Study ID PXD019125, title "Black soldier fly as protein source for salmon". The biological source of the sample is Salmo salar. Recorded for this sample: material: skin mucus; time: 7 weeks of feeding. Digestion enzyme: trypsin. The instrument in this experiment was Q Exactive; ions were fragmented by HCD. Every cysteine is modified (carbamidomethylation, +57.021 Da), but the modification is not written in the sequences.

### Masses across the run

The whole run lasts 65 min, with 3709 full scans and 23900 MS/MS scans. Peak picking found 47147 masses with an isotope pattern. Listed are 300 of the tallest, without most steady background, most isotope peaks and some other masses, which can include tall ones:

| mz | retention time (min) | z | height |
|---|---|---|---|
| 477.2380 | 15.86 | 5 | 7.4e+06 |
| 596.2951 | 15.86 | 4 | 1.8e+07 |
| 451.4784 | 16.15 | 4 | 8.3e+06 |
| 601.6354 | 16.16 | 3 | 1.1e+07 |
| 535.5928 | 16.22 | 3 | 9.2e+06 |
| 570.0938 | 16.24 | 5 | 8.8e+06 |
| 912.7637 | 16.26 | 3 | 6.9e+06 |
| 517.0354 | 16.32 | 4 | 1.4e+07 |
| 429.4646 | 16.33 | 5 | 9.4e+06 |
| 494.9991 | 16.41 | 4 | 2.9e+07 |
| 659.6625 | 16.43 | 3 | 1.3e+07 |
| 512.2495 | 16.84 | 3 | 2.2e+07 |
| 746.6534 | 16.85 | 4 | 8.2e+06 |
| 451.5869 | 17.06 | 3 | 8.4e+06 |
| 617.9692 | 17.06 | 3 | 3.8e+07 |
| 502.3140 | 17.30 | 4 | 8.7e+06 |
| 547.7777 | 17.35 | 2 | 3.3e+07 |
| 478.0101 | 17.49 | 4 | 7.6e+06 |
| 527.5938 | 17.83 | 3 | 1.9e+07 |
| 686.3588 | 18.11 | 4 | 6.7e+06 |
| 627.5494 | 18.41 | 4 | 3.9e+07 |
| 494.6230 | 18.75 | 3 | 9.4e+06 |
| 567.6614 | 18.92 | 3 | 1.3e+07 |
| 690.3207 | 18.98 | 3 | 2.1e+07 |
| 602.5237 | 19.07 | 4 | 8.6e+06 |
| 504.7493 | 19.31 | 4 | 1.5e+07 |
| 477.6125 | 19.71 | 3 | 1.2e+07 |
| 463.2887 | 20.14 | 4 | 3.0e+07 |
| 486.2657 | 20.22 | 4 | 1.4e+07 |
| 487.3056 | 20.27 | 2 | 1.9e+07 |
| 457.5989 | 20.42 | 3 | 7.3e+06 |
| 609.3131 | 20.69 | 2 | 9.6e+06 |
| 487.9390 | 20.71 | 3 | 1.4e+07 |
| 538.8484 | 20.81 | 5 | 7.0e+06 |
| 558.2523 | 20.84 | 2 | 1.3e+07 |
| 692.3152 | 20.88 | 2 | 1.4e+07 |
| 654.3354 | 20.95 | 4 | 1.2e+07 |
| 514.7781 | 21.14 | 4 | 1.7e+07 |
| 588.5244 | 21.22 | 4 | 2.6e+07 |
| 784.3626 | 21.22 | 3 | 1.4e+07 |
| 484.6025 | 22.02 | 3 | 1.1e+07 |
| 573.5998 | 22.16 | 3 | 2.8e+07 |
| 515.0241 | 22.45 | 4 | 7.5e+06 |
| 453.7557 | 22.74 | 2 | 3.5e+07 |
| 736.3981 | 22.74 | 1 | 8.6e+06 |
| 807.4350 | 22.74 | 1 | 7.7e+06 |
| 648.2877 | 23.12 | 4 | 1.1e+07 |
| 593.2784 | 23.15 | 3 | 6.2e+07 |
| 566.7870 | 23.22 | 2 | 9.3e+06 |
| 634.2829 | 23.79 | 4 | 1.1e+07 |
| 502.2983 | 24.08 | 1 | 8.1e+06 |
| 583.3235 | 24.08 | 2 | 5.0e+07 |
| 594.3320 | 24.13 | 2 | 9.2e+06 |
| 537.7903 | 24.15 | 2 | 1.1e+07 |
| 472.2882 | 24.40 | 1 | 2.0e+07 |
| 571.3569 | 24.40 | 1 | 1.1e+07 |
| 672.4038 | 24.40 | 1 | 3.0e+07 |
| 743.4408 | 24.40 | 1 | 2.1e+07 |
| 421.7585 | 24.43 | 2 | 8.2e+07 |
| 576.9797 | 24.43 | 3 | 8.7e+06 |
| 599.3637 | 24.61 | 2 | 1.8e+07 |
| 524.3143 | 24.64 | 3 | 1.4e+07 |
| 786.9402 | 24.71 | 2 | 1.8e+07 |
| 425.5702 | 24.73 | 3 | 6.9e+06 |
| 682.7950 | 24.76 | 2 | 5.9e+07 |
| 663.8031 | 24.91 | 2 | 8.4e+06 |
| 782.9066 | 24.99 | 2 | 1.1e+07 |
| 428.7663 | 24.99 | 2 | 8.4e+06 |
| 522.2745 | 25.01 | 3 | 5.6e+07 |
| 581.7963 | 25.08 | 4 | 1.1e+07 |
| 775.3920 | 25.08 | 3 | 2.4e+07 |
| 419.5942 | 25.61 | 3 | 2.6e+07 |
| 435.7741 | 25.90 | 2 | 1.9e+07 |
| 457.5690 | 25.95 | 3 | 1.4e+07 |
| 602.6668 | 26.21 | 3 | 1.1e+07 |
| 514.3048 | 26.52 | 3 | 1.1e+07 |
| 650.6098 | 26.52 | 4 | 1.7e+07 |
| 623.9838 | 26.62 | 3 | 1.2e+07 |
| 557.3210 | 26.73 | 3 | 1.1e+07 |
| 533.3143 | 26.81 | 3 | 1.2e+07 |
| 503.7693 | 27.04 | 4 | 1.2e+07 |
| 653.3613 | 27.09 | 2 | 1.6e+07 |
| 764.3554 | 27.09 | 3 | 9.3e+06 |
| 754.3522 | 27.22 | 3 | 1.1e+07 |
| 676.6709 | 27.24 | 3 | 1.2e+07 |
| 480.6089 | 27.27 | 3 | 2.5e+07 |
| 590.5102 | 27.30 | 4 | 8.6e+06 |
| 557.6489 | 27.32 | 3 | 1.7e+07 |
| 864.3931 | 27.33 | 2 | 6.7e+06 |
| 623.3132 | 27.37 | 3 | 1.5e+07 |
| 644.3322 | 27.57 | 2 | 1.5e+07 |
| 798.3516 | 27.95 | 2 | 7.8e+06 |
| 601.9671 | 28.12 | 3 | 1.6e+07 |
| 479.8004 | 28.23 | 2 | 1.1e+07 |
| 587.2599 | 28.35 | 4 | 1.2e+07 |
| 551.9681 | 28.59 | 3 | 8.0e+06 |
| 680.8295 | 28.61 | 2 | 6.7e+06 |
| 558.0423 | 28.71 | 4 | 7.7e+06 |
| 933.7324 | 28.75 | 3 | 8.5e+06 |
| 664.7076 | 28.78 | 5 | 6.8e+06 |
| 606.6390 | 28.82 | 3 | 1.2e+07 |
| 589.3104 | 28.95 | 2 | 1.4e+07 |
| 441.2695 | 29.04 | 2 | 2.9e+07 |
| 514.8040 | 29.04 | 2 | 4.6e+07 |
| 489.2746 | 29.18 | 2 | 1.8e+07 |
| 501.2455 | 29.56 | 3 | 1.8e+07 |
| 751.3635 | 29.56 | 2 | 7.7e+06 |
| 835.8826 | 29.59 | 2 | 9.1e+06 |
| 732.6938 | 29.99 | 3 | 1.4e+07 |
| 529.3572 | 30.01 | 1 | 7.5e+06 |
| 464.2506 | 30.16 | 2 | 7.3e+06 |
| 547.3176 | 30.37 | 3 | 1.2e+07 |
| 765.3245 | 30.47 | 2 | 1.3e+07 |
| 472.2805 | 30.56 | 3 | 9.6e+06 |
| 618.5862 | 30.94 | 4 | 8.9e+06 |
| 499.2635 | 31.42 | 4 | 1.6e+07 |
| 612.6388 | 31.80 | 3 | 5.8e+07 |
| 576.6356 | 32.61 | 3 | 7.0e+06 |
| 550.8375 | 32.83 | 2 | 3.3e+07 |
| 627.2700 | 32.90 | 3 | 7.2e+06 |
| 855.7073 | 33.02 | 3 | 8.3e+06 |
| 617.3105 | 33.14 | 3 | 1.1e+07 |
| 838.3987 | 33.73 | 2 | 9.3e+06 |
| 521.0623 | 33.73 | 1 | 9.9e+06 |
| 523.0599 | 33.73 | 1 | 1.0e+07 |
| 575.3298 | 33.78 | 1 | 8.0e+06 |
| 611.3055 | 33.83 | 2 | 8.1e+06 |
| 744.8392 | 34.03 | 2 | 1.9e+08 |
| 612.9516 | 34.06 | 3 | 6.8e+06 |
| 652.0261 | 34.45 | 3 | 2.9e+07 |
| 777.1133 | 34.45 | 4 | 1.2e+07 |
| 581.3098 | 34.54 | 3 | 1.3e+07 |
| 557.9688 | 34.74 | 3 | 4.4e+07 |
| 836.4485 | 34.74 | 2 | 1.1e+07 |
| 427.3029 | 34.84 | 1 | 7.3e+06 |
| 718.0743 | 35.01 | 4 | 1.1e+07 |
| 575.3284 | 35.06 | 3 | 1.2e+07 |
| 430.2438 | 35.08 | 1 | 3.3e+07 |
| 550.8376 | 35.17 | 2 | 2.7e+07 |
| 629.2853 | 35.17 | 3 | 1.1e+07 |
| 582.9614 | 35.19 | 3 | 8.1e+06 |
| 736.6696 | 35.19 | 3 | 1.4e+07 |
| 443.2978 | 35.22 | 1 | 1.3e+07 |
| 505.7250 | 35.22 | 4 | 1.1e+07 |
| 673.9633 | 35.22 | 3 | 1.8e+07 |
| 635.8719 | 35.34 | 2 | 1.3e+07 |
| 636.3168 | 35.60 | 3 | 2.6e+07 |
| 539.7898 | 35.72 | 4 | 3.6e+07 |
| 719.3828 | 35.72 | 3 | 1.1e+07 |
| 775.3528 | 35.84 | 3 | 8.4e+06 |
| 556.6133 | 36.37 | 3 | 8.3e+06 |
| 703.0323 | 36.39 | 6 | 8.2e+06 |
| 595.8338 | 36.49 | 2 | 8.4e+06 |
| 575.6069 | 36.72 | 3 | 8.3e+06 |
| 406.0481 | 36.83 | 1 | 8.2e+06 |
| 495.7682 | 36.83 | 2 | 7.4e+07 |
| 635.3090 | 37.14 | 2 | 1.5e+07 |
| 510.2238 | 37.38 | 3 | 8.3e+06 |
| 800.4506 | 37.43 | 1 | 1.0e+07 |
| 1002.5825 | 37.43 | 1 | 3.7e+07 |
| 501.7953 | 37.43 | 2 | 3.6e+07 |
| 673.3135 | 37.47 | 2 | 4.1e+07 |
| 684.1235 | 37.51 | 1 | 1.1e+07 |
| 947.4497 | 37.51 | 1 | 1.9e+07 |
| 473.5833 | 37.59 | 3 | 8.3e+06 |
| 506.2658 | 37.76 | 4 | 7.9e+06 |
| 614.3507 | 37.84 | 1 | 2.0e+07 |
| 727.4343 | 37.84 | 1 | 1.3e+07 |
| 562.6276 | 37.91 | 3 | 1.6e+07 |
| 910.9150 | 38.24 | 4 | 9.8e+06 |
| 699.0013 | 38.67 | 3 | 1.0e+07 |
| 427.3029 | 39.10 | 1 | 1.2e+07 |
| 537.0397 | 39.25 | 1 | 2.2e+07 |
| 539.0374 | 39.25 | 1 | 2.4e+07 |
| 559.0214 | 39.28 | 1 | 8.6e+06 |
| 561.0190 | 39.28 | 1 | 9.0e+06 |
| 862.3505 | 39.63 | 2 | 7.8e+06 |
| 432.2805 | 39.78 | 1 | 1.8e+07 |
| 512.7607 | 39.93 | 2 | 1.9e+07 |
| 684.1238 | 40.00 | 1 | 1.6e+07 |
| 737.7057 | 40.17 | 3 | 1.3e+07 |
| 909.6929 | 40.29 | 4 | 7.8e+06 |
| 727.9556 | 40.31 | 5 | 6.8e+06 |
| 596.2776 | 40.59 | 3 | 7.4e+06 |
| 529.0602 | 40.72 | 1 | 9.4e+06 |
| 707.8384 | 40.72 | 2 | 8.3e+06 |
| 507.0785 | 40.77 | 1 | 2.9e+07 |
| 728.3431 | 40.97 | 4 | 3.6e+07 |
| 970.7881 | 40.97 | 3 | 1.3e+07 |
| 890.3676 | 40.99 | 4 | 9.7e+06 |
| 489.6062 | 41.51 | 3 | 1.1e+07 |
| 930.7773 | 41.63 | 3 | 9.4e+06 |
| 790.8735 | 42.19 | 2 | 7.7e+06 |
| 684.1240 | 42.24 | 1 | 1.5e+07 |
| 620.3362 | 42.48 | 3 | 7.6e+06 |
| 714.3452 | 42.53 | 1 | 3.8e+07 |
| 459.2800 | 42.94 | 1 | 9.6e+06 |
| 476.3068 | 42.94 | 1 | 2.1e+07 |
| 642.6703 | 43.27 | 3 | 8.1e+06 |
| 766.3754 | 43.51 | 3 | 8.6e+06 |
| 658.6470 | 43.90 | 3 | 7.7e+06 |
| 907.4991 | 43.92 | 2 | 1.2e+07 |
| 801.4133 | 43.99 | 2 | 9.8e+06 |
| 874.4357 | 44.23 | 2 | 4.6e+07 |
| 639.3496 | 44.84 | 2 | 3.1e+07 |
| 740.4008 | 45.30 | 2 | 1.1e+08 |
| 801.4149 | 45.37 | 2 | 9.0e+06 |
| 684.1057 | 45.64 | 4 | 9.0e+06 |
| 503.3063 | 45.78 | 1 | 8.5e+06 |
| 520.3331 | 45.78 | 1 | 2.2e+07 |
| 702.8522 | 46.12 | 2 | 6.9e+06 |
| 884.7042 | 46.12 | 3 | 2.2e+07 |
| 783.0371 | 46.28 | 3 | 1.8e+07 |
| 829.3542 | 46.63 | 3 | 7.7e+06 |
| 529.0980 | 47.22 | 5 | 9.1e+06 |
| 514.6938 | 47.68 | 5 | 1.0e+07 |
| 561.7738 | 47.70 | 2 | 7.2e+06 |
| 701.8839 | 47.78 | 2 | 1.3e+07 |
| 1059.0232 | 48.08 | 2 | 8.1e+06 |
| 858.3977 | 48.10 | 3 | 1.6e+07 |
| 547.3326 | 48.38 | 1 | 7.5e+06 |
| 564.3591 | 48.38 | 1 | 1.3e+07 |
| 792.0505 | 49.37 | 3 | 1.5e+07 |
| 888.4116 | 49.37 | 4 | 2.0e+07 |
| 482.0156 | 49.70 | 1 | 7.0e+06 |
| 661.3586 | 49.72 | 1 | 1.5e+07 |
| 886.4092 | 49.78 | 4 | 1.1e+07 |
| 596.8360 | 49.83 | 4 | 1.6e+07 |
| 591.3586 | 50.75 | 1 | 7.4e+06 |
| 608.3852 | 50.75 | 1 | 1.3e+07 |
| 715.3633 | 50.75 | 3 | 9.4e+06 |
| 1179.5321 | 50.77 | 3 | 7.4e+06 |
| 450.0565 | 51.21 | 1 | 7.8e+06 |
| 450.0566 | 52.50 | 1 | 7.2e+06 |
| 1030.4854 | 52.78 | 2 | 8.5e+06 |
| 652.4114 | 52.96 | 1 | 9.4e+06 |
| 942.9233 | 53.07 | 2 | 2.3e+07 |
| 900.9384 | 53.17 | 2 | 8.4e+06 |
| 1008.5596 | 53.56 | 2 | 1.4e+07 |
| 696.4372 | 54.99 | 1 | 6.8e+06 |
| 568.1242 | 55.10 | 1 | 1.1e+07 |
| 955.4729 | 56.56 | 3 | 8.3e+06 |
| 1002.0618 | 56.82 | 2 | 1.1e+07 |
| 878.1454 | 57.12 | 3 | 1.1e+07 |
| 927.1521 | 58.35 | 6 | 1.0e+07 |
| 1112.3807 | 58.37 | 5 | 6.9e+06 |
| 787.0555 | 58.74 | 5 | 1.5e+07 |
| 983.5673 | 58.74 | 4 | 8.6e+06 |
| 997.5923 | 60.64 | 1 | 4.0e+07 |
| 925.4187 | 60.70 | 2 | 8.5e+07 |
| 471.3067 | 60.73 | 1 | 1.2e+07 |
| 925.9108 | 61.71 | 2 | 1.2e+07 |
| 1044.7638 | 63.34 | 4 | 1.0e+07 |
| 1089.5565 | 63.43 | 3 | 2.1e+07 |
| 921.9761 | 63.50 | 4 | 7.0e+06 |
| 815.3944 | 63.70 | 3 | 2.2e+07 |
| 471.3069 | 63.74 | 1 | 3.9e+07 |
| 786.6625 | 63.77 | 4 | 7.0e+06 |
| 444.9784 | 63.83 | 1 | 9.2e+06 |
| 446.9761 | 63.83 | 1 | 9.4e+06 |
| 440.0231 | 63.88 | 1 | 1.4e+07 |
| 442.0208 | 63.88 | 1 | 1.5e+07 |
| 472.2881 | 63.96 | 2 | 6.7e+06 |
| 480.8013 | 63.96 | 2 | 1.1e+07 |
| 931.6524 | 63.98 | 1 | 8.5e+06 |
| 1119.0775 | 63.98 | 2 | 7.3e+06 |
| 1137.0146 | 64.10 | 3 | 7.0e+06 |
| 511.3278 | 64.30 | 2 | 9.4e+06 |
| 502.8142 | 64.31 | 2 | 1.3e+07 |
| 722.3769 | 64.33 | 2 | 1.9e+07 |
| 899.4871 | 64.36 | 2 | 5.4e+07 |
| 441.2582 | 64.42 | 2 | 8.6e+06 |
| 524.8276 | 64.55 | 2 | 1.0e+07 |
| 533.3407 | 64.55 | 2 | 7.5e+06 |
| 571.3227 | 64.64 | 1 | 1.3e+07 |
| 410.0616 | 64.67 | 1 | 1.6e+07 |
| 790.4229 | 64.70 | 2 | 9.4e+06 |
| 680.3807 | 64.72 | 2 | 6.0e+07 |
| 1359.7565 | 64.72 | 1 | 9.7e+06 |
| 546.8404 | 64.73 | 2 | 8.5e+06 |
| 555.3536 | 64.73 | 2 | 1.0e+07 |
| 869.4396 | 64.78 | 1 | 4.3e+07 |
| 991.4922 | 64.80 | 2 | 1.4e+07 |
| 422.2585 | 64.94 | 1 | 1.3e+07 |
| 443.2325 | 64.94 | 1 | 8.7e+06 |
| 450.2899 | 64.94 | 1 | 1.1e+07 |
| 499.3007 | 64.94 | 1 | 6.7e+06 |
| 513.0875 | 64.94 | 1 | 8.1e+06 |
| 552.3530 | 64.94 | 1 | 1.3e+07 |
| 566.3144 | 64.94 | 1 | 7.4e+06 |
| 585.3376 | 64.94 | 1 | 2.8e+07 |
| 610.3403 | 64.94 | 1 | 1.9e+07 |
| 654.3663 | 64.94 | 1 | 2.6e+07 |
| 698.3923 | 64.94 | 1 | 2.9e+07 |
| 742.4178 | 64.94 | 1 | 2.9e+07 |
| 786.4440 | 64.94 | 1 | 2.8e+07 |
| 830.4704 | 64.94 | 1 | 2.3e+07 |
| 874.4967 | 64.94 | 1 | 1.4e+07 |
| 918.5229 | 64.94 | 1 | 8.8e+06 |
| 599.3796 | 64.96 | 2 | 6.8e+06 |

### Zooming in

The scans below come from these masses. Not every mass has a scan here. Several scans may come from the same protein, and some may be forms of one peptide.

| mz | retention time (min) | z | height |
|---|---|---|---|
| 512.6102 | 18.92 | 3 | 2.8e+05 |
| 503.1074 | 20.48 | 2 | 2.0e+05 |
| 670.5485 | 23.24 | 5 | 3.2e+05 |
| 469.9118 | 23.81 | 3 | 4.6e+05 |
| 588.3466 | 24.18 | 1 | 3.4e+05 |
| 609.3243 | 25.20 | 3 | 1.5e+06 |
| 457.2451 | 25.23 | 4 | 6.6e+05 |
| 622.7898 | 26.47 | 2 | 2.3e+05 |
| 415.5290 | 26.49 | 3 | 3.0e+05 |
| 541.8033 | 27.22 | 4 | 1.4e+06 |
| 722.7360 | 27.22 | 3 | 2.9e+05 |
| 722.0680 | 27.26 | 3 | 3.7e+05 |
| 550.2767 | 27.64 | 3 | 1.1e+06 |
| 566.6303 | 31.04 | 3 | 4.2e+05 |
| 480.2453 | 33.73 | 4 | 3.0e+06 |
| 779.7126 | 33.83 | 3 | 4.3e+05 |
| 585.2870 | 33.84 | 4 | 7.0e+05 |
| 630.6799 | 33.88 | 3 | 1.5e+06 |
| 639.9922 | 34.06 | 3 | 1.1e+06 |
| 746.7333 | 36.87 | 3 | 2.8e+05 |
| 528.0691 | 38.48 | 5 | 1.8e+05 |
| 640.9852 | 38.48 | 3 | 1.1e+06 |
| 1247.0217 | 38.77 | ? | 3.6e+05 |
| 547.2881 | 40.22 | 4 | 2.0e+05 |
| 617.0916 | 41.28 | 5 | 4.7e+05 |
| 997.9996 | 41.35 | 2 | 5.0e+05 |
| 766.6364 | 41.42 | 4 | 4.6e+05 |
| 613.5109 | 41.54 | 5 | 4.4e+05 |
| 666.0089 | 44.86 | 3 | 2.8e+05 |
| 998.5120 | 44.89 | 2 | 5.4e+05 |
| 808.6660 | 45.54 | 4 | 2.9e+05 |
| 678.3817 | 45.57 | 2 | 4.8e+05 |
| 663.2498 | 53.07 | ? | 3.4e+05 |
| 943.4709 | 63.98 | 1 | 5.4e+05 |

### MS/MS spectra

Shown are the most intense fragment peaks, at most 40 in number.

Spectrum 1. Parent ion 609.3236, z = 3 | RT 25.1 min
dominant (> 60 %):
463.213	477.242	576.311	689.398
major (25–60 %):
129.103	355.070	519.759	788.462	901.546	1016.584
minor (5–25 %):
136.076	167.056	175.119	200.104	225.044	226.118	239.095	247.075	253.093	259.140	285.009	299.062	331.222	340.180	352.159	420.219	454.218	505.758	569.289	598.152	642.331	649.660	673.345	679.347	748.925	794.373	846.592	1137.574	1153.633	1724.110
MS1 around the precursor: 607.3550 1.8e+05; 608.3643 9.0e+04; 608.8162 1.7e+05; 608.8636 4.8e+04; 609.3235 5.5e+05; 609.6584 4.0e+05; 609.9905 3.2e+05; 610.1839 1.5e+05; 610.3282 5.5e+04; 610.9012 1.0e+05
Explained peaks: y5 at 477.24, y6 at 576.31, y7 at 689.40, b8++ at 463.21, y8 at 788.46, b9++ at 519.76, y9 at 901.55, y10 at 1016.58, y1 at 175.12, int. HD at 253.09, b10++ at 569.29, b10 at 1137.57, y11 at 1153.63, int. AQ at 200.10, b6 at 673.35, int. VHD at 352.16, y4 at 420.22, b2 at 247.08, y2-NH3 at 259.14
Best candidate: MDKAQVHDIVLVGGSTR
Match probability: 99%
Also possible: none found
Protein: Heat shock cognate 70 kDa protein (HSP70, B5X3U6)

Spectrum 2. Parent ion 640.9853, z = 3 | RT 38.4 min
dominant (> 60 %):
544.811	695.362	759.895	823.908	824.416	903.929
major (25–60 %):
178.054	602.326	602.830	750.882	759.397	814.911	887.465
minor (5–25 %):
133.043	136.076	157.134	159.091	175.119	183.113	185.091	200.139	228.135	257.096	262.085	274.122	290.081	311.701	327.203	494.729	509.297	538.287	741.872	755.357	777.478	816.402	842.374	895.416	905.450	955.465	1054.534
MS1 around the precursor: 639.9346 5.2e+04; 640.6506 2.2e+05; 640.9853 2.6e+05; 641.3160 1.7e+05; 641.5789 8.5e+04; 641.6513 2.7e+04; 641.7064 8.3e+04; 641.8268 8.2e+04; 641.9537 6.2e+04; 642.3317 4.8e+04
Explained peaks: y10++ at 544.81, y14++ 13C at 824.42, y14++ at 823.91, y15++ at 903.93, y12++ at 695.36, y13++ 13C at 759.90, y13++ at 759.40, y11++ 13C at 602.83, y11++ at 602.33, y13-NH3++ at 750.88, y8-NH3 at 887.47, y14-H2O++ at 814.91, y1 at 175.12, b2 at 274.12, y15-NH3++ at 895.42, y9++ at 509.30, int. CE at 290.08, C(cam) immonium at 133.04, W immonium at 159.09, int. CE-CO at 262.09
Best candidate: ICEQWDALGSLTQSRR via the M+1 peak
Match probability: 99%
Also possible: none found
Protein: Alpha-actinin-4 isoform X5 (LOC106580854, A0A1S3NRI9)

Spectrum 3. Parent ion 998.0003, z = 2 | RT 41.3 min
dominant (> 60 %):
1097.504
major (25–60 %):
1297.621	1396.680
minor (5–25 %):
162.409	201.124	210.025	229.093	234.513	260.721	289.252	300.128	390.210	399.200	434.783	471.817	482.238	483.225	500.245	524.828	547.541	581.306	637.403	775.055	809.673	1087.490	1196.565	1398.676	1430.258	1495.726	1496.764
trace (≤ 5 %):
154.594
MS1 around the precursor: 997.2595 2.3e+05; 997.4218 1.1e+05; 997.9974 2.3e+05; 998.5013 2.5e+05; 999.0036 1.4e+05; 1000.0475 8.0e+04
Explained peaks: y9 at 1097.50, y12 at 1396.68, y11 at 1297.62, b5-H2O at 482.24, b5 at 500.25, y13 at 1495.73, y10 at 1196.57, int. NN at 229.09, int. NNA at 300.13, y3 at 390.21, b6-H2O at 581.31, int. VNNA at 399.20, b5-NH3 at 483.23, b2 at 201.12
Best candidate: TVNNAVVTVPAYFNDSQR
Match probability: 90%
Also possible: none found
Protein: a variant or close relative of Heat shock cognate 70 kDa protein (HSP70, B5X3U6)

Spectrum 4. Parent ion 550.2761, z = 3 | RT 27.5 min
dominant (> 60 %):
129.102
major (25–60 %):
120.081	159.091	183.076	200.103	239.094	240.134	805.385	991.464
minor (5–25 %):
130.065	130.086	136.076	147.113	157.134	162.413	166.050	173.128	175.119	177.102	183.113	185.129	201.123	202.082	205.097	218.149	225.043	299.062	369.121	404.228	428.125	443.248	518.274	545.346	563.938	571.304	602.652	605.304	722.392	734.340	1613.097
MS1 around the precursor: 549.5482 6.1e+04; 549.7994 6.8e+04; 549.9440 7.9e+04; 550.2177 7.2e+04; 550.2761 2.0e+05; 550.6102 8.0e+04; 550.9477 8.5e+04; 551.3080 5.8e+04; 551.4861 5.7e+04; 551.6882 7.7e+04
Explained peaks: y1-H2O at 129.10, y7 at 805.39, b2 at 200.10, W immonium at 159.09, y8 at 991.46, b2-NH3 at 183.08, y5 at 605.30, y2 at 218.15, y6 at 734.34, y1 at 147.11, y1-NH3 at 130.09, y2-NH3 at 201.12, int. SN at 202.08, y3 at 404.23, y4 at 518.27
Best candidate: AQVTEKWAESNWAK via the M+1 peak
Match probability: 99%
Also possible: none found
Protein: Large ribosomal subunit protein eL14 (LOC106570647, A0ABM3CSX7)

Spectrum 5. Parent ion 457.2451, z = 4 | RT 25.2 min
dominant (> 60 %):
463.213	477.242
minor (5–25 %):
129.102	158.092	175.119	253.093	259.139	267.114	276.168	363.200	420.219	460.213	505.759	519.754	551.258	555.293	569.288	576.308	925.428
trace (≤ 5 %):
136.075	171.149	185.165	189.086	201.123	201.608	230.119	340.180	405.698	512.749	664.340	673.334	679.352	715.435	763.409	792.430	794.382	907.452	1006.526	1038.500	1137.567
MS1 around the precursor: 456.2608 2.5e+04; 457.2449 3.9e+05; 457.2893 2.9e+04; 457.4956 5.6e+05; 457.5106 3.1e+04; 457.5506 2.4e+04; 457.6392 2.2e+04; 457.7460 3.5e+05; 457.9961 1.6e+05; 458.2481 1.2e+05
Same neutral mass as scan 1, in a different charge state and at about the same time. Recurring here: scan 1's b8++, b9++, b10, b10++, y1, y4, y5 and y6.
Explained peaks: y5 at 477.24, b8++ at 463.21, b9++ at 519.75, y6 at 576.31, y4 at 420.22, y1 at 175.12, b10++ at 569.29, y3 at 363.20, int. HD at 253.09, b8 at 925.43, y2-NH3 at 259.14, y1-NH3 at 158.09, y2 at 276.17, y5-NH3 at 460.21, b6 at 673.33, b9 at 1038.50, y5-H2O++ at 230.12, b7++ at 405.70, b10 at 1137.57, y4-H2O++ at 201.61, int. ST at 189.09
Best candidate: MDKAQVHDIVLVGGSTR
Match probability: 99%
Also possible: none found
Protein: Heat shock cognate 70 kDa protein (HSP70, B5X3U6)

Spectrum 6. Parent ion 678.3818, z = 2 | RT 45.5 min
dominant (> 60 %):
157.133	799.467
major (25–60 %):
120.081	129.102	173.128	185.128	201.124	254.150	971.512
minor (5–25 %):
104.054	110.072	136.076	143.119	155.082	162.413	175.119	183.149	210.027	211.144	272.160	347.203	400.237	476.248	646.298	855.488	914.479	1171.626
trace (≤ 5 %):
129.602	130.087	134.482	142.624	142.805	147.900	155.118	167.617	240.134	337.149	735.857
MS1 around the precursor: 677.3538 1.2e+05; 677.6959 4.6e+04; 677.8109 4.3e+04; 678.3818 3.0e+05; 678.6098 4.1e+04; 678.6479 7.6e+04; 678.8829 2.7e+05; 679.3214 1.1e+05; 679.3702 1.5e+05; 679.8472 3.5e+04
Explained peaks: y7 at 799.47, a2 at 157.13, int. IS-CO at 173.13, y9 at 971.51, b2 at 185.13, int. IS at 201.12, b3-H2O at 254.15, y1 at 175.12, y11 at 1171.63, b3 at 272.16, int. PL at 211.14, y3 at 347.20, int. PL-CO at 183.15, y8 at 914.48, y4 at 476.25, y7++ at 400.24
Best candidate: AISIGDPLLEATR
Match probability: 99%
Also possible: none found
Protein: 4-trimethylaminobutyraldehyde dehydrogenase (A9A1A, B5X2H6)

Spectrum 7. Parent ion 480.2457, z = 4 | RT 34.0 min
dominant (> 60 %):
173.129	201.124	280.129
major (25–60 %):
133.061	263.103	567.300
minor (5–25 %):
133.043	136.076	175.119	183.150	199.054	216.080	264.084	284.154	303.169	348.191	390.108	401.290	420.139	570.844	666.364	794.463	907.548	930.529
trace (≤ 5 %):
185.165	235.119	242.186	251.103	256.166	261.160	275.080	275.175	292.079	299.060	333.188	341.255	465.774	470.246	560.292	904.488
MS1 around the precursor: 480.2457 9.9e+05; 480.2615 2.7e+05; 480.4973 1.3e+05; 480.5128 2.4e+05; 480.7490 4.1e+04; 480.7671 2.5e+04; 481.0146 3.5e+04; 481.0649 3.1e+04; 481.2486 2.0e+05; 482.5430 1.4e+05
Explained peaks: y5 at 567.30, Y immonium at 136.08, y7 at 794.46, y6 at 666.36, y5++ at 284.15, y1 at 175.12, y8 at 907.55, b3 at 420.14, a1 at 133.04, a2 at 264.08, y3 at 333.19, b2 at 292.08, int. VIK at 341.26, y4 at 470.25
Best candidate: CMQLTDYVIKVPHSAR
Match probability: 99%
Also possible: none found
Protein: Large ribosomal subunit protein eL14 (LOC106570647, A0ABM3CSX7)

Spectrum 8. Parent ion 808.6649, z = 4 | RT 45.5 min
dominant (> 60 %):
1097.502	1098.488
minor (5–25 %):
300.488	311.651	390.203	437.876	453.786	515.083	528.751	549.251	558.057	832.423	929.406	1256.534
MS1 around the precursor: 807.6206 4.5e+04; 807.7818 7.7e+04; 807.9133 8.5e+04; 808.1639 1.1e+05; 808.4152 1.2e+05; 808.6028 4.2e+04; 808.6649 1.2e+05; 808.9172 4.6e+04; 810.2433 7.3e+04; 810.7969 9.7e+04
Explained peaks: y9 at 1097.50, y7 at 929.41, y9++ at 549.25, y15-NH3++ at 832.42, y3 at 390.20
Best candidate: MKEIAEAYLGKTVNNAVVTVPAYFNDSQR via the M+3 peak
Match probability: 20%
Also possible: MKEIAEAYLGKTVNN[Deamidated]AVVTVPAYFNDSQR via the M+2 peak 20%; MKEIAEAYLGKTVN[Deamidated]NAVVTVPAYFNDSQR via the M+2 peak 15%
A deamidated peptide is hard to tell from a heavier isotope of the unmodified one.
Protein: a variant or close relative of Heat shock cognate 70 kDa protein (HSP70, B5X3U6), if the peptide is right

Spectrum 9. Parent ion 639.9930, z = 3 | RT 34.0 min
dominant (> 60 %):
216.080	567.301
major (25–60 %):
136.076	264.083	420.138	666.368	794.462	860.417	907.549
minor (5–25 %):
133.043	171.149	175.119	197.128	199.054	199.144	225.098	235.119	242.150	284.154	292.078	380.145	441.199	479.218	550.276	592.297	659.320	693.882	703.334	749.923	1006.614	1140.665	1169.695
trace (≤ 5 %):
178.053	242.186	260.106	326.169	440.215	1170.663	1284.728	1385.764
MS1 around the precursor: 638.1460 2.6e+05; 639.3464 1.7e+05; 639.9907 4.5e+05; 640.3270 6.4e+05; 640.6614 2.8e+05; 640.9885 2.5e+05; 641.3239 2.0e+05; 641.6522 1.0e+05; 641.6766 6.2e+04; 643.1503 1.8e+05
The same neutral mass as scan 7, in a different charge state and at about the same time. Recurring here: scan 7's b2, b3, y1, y5, y5++, y6, y7 and y8.
Explained peaks: y5 at 567.30, y7 at 794.46, y6 at 666.37, y8 at 907.55, a2 at 264.08, Y immonium at 136.08, b3 at 420.14, y9 at 1006.61, b2 at 292.08, a1 at 133.04, y1 at 175.12, int. TDY at 380.15, y5-NH3 at 550.28, int. VP at 197.13, int. HS at 225.10, y5++ at 284.15, y13++ at 749.92, int. QL at 242.15, int. PH at 235.12, y12 at 1385.76, int. IK at 242.19, int. MQ at 260.11
Best candidate: CMQLTDYVIKVPHSAR
Match probability: 99%
Also possible: none found
Protein: Large ribosomal subunit protein eL14 (LOC106570647, A0ABM3CSX7)

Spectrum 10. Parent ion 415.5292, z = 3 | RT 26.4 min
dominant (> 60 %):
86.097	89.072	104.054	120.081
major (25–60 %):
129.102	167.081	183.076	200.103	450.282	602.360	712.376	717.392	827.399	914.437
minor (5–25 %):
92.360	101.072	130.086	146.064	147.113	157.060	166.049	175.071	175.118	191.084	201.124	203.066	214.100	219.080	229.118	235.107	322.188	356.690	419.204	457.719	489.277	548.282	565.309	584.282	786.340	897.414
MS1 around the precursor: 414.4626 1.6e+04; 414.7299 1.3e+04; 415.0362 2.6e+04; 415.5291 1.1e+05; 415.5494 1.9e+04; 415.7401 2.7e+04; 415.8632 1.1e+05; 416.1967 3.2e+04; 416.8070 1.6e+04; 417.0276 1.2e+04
Explained peaks: M immonium at 104.05, F immonium at 120.08, y7 at 914.44, y1-H2O at 129.10, y5 at 712.38, b2-NH3 at 183.08, y3 at 450.28, b2 at 200.10, y6 at 827.40, y5++ at 356.69, y4 at 565.31, int. MS-CO at 191.08, y7++ at 457.72, int. SD at 203.07, y1 at 147.11, y1-NH3 at 130.09, int. MS at 219.08, int. FDR at 419.20, y7-NH3 at 897.41, y4-NH3 at 548.28, int. SD-CO at 175.07, Q immonium at 101.07
Best candidate: AQMSDFDRFK
Match probability: 99%
Also possible: none found
Protein: Large ribosomal subunit protein eL14 (LOC106570647, A0ABM3CSX7)

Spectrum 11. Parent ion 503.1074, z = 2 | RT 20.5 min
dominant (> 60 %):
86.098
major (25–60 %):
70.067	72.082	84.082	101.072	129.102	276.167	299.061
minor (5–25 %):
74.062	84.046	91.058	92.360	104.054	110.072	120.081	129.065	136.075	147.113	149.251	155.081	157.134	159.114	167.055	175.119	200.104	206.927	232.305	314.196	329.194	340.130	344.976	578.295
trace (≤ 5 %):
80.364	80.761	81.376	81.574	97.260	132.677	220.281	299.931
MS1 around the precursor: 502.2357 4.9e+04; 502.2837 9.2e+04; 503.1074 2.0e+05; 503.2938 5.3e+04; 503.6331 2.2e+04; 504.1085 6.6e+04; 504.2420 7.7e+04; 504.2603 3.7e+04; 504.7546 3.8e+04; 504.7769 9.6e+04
Explained peaks: none made
Best candidate: unknown

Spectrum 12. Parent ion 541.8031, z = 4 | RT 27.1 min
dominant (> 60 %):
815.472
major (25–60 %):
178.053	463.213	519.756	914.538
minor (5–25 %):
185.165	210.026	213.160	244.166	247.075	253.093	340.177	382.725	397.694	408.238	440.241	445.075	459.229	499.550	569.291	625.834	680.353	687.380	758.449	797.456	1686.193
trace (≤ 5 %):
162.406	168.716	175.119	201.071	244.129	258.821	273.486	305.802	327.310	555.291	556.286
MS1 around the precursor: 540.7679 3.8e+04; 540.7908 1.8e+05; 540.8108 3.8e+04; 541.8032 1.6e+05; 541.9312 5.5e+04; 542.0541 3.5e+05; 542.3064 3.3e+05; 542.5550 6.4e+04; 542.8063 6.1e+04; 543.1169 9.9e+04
Against scan 5, the neutral mass is about 338.23 Da heavier. The peaks in common include that scan's b8++, b9++ and b10++. Shifted by that mass: scan 5's y4 to 758.45 (y7 here), y5 to 815.47 (y8 here), y6 to 914.54 (y9 here).
Explained peaks: y8 at 815.47, b8++ at 463.21, y9 at 914.54, b9++ at 519.76, int. IV-CO at 185.17, b10++ at 569.29, y2 at 244.17, y8-H2O at 797.46, int. HD at 253.09, b11++ at 625.83, y7 at 758.45, int. IV at 213.16, y8++ at 408.24, b2 at 247.08, int. DK at 244.13
Best candidate: MDKAQVHDIVLVGGSTRIPK
Match probability: 90%
Also possible: none found
Protein: Heat shock cognate 70 kDa protein (HSP70, B5X3U6)

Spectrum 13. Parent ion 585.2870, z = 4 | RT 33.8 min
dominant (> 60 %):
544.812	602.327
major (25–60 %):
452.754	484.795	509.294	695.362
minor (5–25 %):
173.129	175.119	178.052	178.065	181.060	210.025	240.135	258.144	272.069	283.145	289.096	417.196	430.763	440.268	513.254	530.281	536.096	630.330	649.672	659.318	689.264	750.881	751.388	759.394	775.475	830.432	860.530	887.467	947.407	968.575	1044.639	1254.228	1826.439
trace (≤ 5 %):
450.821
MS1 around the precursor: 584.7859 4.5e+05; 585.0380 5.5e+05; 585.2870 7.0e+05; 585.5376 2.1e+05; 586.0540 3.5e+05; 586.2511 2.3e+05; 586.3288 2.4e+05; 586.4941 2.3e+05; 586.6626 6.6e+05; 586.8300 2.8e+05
Explained peaks: y10++ at 544.81, y11++ at 602.33, y9++ at 509.29, y12++ at 695.36, y8++ at 452.75, y1 at 175.12, y8-NH3 at 887.47, y5-NH3 at 630.33, y13-NH3++ 13C at 751.39, b2 at 289.10, y13-NH3++ at 750.88, int. LGS-H2O at 240.14, int. LGS at 258.14, b7 at 947.41, b4 at 530.28, y13++ at 759.39, b2-NH3 at 272.07, b3 at 417.20, b4-NH3 at 513.25
Best candidate: CQKICEQWDALGSLTQSRR via the M+2 peak
Match probability: 98%
Also possible: none found
Protein: Alpha-actinin-4 isoform X5 (LOC106580854, A0A1S3NRI9)

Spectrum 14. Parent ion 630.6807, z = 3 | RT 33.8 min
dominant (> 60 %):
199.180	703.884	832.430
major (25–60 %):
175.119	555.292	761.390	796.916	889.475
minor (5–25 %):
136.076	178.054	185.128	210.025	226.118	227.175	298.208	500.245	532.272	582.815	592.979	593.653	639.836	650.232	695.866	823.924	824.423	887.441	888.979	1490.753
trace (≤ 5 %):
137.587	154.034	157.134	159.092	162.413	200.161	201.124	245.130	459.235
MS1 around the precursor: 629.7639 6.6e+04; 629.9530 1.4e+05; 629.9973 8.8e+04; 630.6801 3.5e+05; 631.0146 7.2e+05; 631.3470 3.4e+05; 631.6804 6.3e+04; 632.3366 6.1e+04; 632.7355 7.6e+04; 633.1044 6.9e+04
Explained peaks: y14++ at 832.43, y11++ at 703.88, a2 at 199.18, y13++ at 796.92, y12++ at 761.39, y14+++ at 555.29, y1 at 175.12, y15++ 13C at 889.48, b2 at 227.18, y10++ at 639.84, y15++ at 888.98, y9++ at 582.82, y14-NH3++ at 823.92, int. LA at 185.13, y7-NH3 at 887.44, b3 at 298.21, int. IM at 245.13, int. LA-CO at 157.13
Best candidate: ILAADKNFIMAEELRR
Match probability: 99%
Also possible: none found
Protein: Alpha-actinin-4 isoform X5 (LOC106580854, A0A1S3NRI9)

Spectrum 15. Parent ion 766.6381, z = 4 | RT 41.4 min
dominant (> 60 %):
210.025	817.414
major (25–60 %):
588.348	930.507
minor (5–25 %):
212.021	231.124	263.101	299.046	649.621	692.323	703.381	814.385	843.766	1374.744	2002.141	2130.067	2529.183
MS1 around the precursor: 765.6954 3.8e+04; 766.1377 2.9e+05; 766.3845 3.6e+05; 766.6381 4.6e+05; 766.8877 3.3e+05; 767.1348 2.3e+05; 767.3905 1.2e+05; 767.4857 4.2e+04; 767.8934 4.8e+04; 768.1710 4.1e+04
Explained peaks: y7 at 817.41, y5 at 588.35, y8 at 930.51, b6 at 692.32, y12 at 1374.74, y6 at 703.38
Best candidate: KFDDSVVQADMKHWPFTVINDSTRPK via the M+2 peak
Match probability: 60%
Also possible: none found
Protein: Heat shock cognate 70 kDa protein (HSP70, B5X3U6), if the peptide is right

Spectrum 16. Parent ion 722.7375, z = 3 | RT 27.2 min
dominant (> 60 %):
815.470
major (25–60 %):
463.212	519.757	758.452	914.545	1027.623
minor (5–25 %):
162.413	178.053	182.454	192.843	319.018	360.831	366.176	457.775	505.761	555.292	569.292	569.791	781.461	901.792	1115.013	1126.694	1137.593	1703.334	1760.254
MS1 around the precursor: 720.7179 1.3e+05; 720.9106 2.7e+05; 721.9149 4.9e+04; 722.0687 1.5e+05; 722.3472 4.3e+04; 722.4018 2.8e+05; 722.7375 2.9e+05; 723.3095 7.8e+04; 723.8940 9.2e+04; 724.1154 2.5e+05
Explained peaks: y8 at 815.47, y9 at 914.55, y10 at 1027.62, b8++ at 463.21, b9++ at 519.76, y7 at 758.45, b10++ 13C at 569.79, y11 at 1126.69, b10++ at 569.29, b10 at 1137.59, int. HDI at 366.18, y9++ at 457.78
Best candidate: MDKAQVHDIVLVGGSTRIPK via the M+2 peak
Match probability: 90%
Also possible: none found
Protein: Heat shock cognate 70 kDa protein (HSP70, B5X3U6)

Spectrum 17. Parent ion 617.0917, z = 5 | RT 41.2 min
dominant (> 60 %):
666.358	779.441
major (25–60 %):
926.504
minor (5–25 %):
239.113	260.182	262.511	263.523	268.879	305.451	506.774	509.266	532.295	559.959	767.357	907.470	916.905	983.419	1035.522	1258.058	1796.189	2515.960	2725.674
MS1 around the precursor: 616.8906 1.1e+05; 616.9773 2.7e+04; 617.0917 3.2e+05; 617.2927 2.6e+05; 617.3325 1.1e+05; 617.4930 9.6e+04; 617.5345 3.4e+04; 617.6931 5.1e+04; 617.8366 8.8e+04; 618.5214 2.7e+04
Explained peaks: y6 at 779.44, y5 at 666.36, y7 at 926.50, y13+++ at 559.96, int. TH at 239.11
Best candidate: STAGDTHLGGEDFDNRMVNHFISEFKR via the M+1 peak
Match probability: 60%
Also possible: none found
Protein: Heat shock cognate 70 kDa protein (HSP70, B5X3U6), if the peptide is right

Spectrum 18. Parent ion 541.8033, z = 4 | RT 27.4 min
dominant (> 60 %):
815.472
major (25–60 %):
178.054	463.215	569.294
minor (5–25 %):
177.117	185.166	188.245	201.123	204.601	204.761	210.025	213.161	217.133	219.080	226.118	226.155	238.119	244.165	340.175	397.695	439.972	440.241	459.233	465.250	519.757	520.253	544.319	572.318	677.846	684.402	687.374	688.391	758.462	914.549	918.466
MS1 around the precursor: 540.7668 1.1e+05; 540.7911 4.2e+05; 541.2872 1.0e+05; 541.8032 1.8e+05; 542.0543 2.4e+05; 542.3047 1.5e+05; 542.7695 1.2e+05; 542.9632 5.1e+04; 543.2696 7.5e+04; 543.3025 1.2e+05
The same precursor as scan 12 and at about the same time. Shared peaks include that scan's b8++, b9++, b10++, y2, y7, y8 and y9.
Explained peaks: y8 at 815.47, b8++ at 463.22, b10++ at 569.29, y9 at 914.55, y2 at 244.17, y2-H2O at 226.16, y6-NH3 at 684.40, b9++ at 519.76, y7 at 758.46, int. VHDI at 465.25, a2 at 219.08, int. IV at 213.16, int. IV-CO at 185.17
Best candidate: MDKAQVHDIVLVGGSTRIPK
Match probability: 85%
Also possible: none found
Protein: Heat shock cognate 70 kDa protein (HSP70, B5X3U6)

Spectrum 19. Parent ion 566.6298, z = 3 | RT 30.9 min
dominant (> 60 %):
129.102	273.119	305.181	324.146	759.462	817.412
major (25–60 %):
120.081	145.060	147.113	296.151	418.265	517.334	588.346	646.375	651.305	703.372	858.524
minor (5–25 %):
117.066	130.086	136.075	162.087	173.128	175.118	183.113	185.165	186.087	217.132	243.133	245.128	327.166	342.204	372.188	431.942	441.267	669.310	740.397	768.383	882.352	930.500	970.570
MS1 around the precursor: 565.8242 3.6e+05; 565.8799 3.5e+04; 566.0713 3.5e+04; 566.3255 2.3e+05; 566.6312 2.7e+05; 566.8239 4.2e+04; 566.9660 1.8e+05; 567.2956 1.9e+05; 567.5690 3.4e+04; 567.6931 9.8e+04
Explained peaks: y7 at 817.41, y1-H2O at 129.10, b2 at 324.15, F immonium at 120.08, y1 at 147.11, y6 at 703.37, a2 at 296.15, b5-H2O at 651.31, y5 at 588.35, y8 at 930.50, b5 at 669.31, y1-NH3 at 130.09, b6 at 768.38
Best candidate: HWPFTVINDSTRPK
Match probability: 99%
Also possible: none found
Protein: Heat shock cognate 70 kDa protein (HSP70, B5X3U6)
Probably mixed in: SGQVLEVIGTK/2 at m/z 565.82, with b2 at 145.06, b3 at 273.12, y3 at 305.18, b4 at 372.19, y4 at 418.27, y5 at 517.33, y6 at 646.38, y7 at 759.46, y8 at 858.52

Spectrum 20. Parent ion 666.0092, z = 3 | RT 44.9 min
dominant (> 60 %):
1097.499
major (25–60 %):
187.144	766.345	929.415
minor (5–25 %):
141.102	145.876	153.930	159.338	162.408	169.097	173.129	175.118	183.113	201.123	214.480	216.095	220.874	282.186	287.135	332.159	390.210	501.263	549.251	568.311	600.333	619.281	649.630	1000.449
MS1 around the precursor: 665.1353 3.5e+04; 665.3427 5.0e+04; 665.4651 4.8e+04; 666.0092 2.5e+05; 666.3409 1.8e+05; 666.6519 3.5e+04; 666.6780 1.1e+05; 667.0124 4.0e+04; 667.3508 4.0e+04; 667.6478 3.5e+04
Explained peaks: y9 at 1097.50, y6 at 766.35, y7 at 929.42, a2 at 187.14, y8 at 1000.45, int. PA at 169.10, y3 at 390.21, b5 at 501.26, y9++ at 549.25, y5 at 619.28, int. PA-CO at 141.10, y1 at 175.12, b6 at 600.33, int. TNA at 287.14, int. PAY at 332.16, int. VT at 201.12, int. VT-H2O at 183.11, int. VT-CO at 173.13, int. TN at 216.10
Best candidate: TITNAVVTVPAYFNDSQR
Match probability: 99%
Also possible: none found
Protein: Heat shock cognate 70 kDa protein (HSP70, B5X3U6)

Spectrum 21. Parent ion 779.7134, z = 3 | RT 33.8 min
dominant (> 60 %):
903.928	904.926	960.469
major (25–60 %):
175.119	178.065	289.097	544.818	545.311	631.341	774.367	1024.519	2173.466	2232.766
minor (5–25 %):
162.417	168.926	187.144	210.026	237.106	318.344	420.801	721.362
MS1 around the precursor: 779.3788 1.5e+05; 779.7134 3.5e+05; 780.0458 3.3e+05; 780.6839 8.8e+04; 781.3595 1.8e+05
Explained peaks: y15++ at 903.93, y16++ at 960.47, y17++ at 1024.52, y10++ at 544.82, b2 at 289.10, y1 at 175.12
Best candidate: CQKICEQWDALGSLTQSRR via the M+1 peak
Match probability: 90%
Also possible: none found
Protein: Alpha-actinin-4 isoform X5 (LOC106580854, A0A1S3NRI9)

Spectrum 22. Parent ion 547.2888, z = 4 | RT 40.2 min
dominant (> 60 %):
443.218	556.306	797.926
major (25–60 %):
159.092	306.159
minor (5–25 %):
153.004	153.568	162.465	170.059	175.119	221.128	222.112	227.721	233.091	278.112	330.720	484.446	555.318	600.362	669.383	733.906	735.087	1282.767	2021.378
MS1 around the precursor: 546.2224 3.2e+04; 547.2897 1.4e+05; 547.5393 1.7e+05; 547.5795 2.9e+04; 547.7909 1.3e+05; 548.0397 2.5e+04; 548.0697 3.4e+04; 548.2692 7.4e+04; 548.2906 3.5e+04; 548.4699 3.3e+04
Explained peaks: y13++ at 797.93, y3 at 443.22, y4 at 556.31, W immonium at 159.09, y2 at 306.16, y3++ at 222.11, b2 at 278.11, y5 at 669.38, y1 at 175.12
Best candidate: YNWKENLNRDIALLHMR
Match probability: 90%
Also possible: none found
Protein: Prothrombin (LOC106561958, A0A1S3KUC3)

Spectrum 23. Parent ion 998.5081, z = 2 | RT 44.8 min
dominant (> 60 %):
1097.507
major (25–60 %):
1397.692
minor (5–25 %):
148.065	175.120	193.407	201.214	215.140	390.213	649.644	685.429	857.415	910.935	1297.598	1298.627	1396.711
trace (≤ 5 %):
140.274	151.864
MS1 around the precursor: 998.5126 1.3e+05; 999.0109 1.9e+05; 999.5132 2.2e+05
The same neutral mass as scan 20, in a different charge state and at about the same time. Recurring here: that scan's y1, y3 and y9.
Explained peaks: y9 at 1097.51, y12 at 1396.71, y3 at 390.21, y1 at 175.12, b2 at 215.14
Best candidate: TITNAVVTVPAYFNDSQR
Match probability: 90%
Also possible: none found
Protein: Heat shock cognate 70 kDa protein (HSP70, B5X3U6)

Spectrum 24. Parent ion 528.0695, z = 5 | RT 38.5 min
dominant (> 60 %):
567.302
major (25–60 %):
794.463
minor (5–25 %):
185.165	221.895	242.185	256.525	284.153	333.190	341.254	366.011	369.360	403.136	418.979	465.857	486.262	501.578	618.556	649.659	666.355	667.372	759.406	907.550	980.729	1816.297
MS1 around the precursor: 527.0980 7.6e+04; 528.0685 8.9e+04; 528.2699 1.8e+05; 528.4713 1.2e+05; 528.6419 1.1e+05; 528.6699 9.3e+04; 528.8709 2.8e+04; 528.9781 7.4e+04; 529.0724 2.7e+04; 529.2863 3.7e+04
Relative to scan 9, the neutral mass is about 718.35 Da heavier. Recurring here: scan 9's y5, y5++, y7 and y8.
Explained peaks: y5 at 567.30, y7 at 794.46, y5++ at 284.15, int. IK at 242.19, y8 at 907.55, y3 at 333.19, int. VIK at 341.25
Best candidate: QSMPFKCMQLTDYVIKVPHSAR
Match probability: 60%
Also possible: none found
Protein: Large ribosomal subunit protein eL14 (LOC106570647, A0ABM3CSX7), if the peptide is right

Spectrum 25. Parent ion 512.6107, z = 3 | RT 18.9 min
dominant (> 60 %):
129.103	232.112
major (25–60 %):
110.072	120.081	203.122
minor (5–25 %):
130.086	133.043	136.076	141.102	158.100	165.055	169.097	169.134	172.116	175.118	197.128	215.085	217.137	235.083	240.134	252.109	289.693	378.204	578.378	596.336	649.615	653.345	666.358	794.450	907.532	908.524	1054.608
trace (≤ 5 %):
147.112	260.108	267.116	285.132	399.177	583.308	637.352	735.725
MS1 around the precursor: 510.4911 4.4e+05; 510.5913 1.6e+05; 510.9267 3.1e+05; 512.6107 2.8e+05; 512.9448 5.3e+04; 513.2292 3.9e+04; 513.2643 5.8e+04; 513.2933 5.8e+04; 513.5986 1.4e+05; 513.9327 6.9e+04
Explained peaks: y1-H2O at 129.10, H immonium at 110.07, a2 at 203.12, F immonium at 120.08, y6 at 794.45, y7 at 907.53, y8 at 1054.61, y9++ at 596.34, y10++ at 653.35, y4 at 578.38, y1-NH3 at 130.09, y4++ at 289.69, y1 at 147.11, int. NHF at 399.18
Best candidate: MVNHFISEFKRK
Match probability: 99%
Also possible: none found
Protein: Heat shock cognate 70 kDa protein (HSP70, B5X3U6)

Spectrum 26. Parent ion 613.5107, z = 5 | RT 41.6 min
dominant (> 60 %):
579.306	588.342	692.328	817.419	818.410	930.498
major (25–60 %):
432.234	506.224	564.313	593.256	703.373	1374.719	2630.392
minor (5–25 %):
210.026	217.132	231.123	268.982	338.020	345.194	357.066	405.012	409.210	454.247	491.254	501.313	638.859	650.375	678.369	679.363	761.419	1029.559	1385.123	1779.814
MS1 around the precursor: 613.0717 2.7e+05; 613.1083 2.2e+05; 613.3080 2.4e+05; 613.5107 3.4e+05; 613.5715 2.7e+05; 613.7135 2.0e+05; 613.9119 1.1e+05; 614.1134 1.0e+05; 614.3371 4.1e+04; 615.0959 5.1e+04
Explained peaks: y7 at 817.42, y8 at 930.50, b6 at 692.33, y5 at 588.34, y6 at 703.37, b5 at 593.26, b4 at 506.22, y12 at 1374.72, y9 at 1029.56, y4 at 501.31, y12-NH3++ at 679.36, y7++ at 409.21
Best candidate: KFDDSVVQADMKHWPFTVINDSTRPK via the M+2 peak
Match probability: 90%
Also possible: none found
Protein: Heat shock cognate 70 kDa protein (HSP70, B5X3U6)

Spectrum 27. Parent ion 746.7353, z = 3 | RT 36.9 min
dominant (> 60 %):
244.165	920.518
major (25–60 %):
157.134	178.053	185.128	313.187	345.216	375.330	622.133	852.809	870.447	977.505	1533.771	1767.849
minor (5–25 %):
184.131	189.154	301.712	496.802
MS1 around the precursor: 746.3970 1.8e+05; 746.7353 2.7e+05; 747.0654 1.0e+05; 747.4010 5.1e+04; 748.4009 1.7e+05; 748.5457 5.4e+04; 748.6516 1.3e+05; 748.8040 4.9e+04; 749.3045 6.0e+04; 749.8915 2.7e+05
Explained peaks: y2 at 244.17, y8 at 920.52, a2 at 157.13, b2 at 185.13, y3 at 345.22, b3 at 313.19
Best candidate: IAQYN[Deamidated]GIKLSGGNPYTTITPK via the M+1 peak
Match probability: 65%
Also possible: IAQYNGIKLSGGNPYTTITPK via the M+2 peak 15%; IAQYNGIKLSGGN[Deamidated]PYTTITPK via the M+1 peak 10%
A deamidated peptide is hard to tell from a heavier isotope of the unmodified one.
Protein: Alpha-actinin-4 isoform X5 (LOC106580854, A0A1S3NRI9)

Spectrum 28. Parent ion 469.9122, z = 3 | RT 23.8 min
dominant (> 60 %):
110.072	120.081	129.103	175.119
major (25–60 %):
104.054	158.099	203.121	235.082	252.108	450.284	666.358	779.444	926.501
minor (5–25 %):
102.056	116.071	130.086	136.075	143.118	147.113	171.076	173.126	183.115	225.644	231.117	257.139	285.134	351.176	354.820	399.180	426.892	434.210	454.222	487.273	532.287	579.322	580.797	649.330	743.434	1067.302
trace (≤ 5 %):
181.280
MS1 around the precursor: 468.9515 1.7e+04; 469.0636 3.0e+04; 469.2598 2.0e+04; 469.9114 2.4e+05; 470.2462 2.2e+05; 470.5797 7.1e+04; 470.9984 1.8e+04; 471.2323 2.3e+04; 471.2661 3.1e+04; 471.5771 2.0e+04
Against scan 25, this peptide measures about 128.10 Da lighter. Shifted by that mass, divided by the ion's charge: that scan's y4 to 450.28 (y3 here), y4++ to 225.64 (y3++ here), y6 to 666.36 (y5 here), y7 to 779.44 (y6 here), y8 to 926.50 (y7 here).
Explained peaks: F immonium at 120.08, H immonium at 110.07, y1 at 175.12, a2 at 203.12, M immonium at 104.05, y5 at 666.36, y7 at 926.50, y6 at 779.44, int. NH at 252.11, y3 at 450.28, y8++ at 532.29, y3++ at 225.64, E immonium at 102.06, int. HF at 285.13, int. VNH at 351.18, int. NHF at 399.18, y5-NH3 at 649.33, y4 at 579.32, int. HF-CO at 257.14, y9-NH3++ at 580.80, b2 at 231.12
Best candidate: MVNHFISEFKR
Match probability: 99%
Also possible: none found
Protein: Heat shock cognate 70 kDa protein (HSP70, B5X3U6)

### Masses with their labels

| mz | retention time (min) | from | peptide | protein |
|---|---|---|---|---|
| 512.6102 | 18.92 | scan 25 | MVNHFISEFKRK | HSP70 |
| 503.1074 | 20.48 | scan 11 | unknown | - |
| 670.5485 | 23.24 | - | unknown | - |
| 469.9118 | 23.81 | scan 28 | MVNHFISEFKR | HSP70 |
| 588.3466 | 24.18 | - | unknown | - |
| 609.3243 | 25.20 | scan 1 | MDKAQVHDIVLVGGSTR | HSP70 |
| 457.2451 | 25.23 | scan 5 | MDKAQVHDIVLVGGSTR | HSP70 |
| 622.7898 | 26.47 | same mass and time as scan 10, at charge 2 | AQMSDFDRFK | Large ribosomal subunit protein eL14 (A0ABM3CSX7) |
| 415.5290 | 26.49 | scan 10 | AQMSDFDRFK | Large ribosomal subunit protein eL14 (A0ABM3CSX7) |
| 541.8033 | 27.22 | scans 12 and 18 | MDKAQVHDIVLVGGSTRIPK | HSP70 |
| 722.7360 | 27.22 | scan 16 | MDKAQVHDIVLVGGSTRIPK via the M+2 peak | HSP70 |
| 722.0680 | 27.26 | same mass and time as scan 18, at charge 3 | MDKAQVHDIVLVGGSTRIPK | HSP70 |
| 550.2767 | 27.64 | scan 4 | AQVTEKWAESNWAK via the M+1 peak | Large ribosomal subunit protein eL14 (A0ABM3CSX7) |
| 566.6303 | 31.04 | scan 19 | HWPFTVINDSTRPK | HSP70 |
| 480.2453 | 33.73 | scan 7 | CMQLTDYVIKVPHSAR | Large ribosomal subunit protein eL14 (A0ABM3CSX7) |
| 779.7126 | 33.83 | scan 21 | CQKICEQWDALGSLTQSRR via the M+1 peak | Alpha-actinin-4 isoform X5 (A0A1S3NRI9) |
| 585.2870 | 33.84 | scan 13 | CQKICEQWDALGSLTQSRR via the M+2 peak | Alpha-actinin-4 isoform X5 (A0A1S3NRI9) |
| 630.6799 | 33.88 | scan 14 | ILAADKNFIMAEELRR | Alpha-actinin-4 isoform X5 (A0A1S3NRI9) |
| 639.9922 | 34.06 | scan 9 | CMQLTDYVIKVPHSAR | Large ribosomal subunit protein eL14 (A0ABM3CSX7) |
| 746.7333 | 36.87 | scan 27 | IAQYN[Deamidated]GIKLSGGNPYTTITPK via the M+1 peak (uncertain) | Alpha-actinin-4 isoform X5 (A0A1S3NRI9) |
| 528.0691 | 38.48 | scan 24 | QSMPFKCMQLTDYVIKVPHSAR (uncertain) | Large ribosomal subunit protein eL14 (A0ABM3CSX7), if the peptide is right |
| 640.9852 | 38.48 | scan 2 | ICEQWDALGSLTQSRR via the M+1 peak | Alpha-actinin-4 isoform X5 (A0A1S3NRI9) |
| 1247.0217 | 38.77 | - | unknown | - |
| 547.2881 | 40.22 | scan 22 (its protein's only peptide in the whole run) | YNWKENLNRDIALLHMR | Prothrombin (A0A1S3KUC3) (rests on one peptide) |
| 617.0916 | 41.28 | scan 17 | STAGDTHLGGEDFDNRMVNHFISEFKR via the M+1 peak (uncertain) | HSP70, if the peptide is right |
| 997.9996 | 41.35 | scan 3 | TVNNAVVTVPAYFNDSQR | a variant or close relative of HSP70 |
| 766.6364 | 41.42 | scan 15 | KFDDSVVQADMKHWPFTVINDSTRPK via the M+2 peak (uncertain) | HSP70, if the peptide is right |
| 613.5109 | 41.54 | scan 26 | KFDDSVVQADMKHWPFTVINDSTRPK via the M+2 peak | HSP70 |
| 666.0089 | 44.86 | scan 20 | TITNAVVTVPAYFNDSQR | HSP70 |
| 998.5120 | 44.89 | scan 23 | TITNAVVTVPAYFNDSQR | HSP70 |
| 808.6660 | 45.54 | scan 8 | MKEIAEAYLGKTVNNAVVTVPAYFNDSQR via the M+3 peak (only a guess) | a variant or close relative of HSP70, if the peptide is right |
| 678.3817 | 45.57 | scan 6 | AISIGDPLLEATR | A9A1A |
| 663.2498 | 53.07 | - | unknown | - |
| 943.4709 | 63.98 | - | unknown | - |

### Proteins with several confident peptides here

- Scans 1, 3, 5, 12, 16, 18, 19, 20, 23, 25, 26 and 28: 8 peptides of Heat shock cognate 70 kDa protein (HSP70, B5X3U6) or of its close relatives. Scans 8, 15 and 17 may belong here too.
- Scans 2, 13, 14, 21 and 27: 4 peptides of Alpha-actinin-4 isoform X5 (LOC106580854, A0A1S3NRI9). These scans cover residues 486-504, 588-608 and 867-882 of its 924 residues.
- Scans 4, 7, 9 and 10: 3 peptides of Large ribosomal subunit protein eL14 (LOC106570647, A0ABM3CSX7). These scans cover residues 63-78, 89-102 and 111-120 of its 147 residues. Scan 24 may belong here too.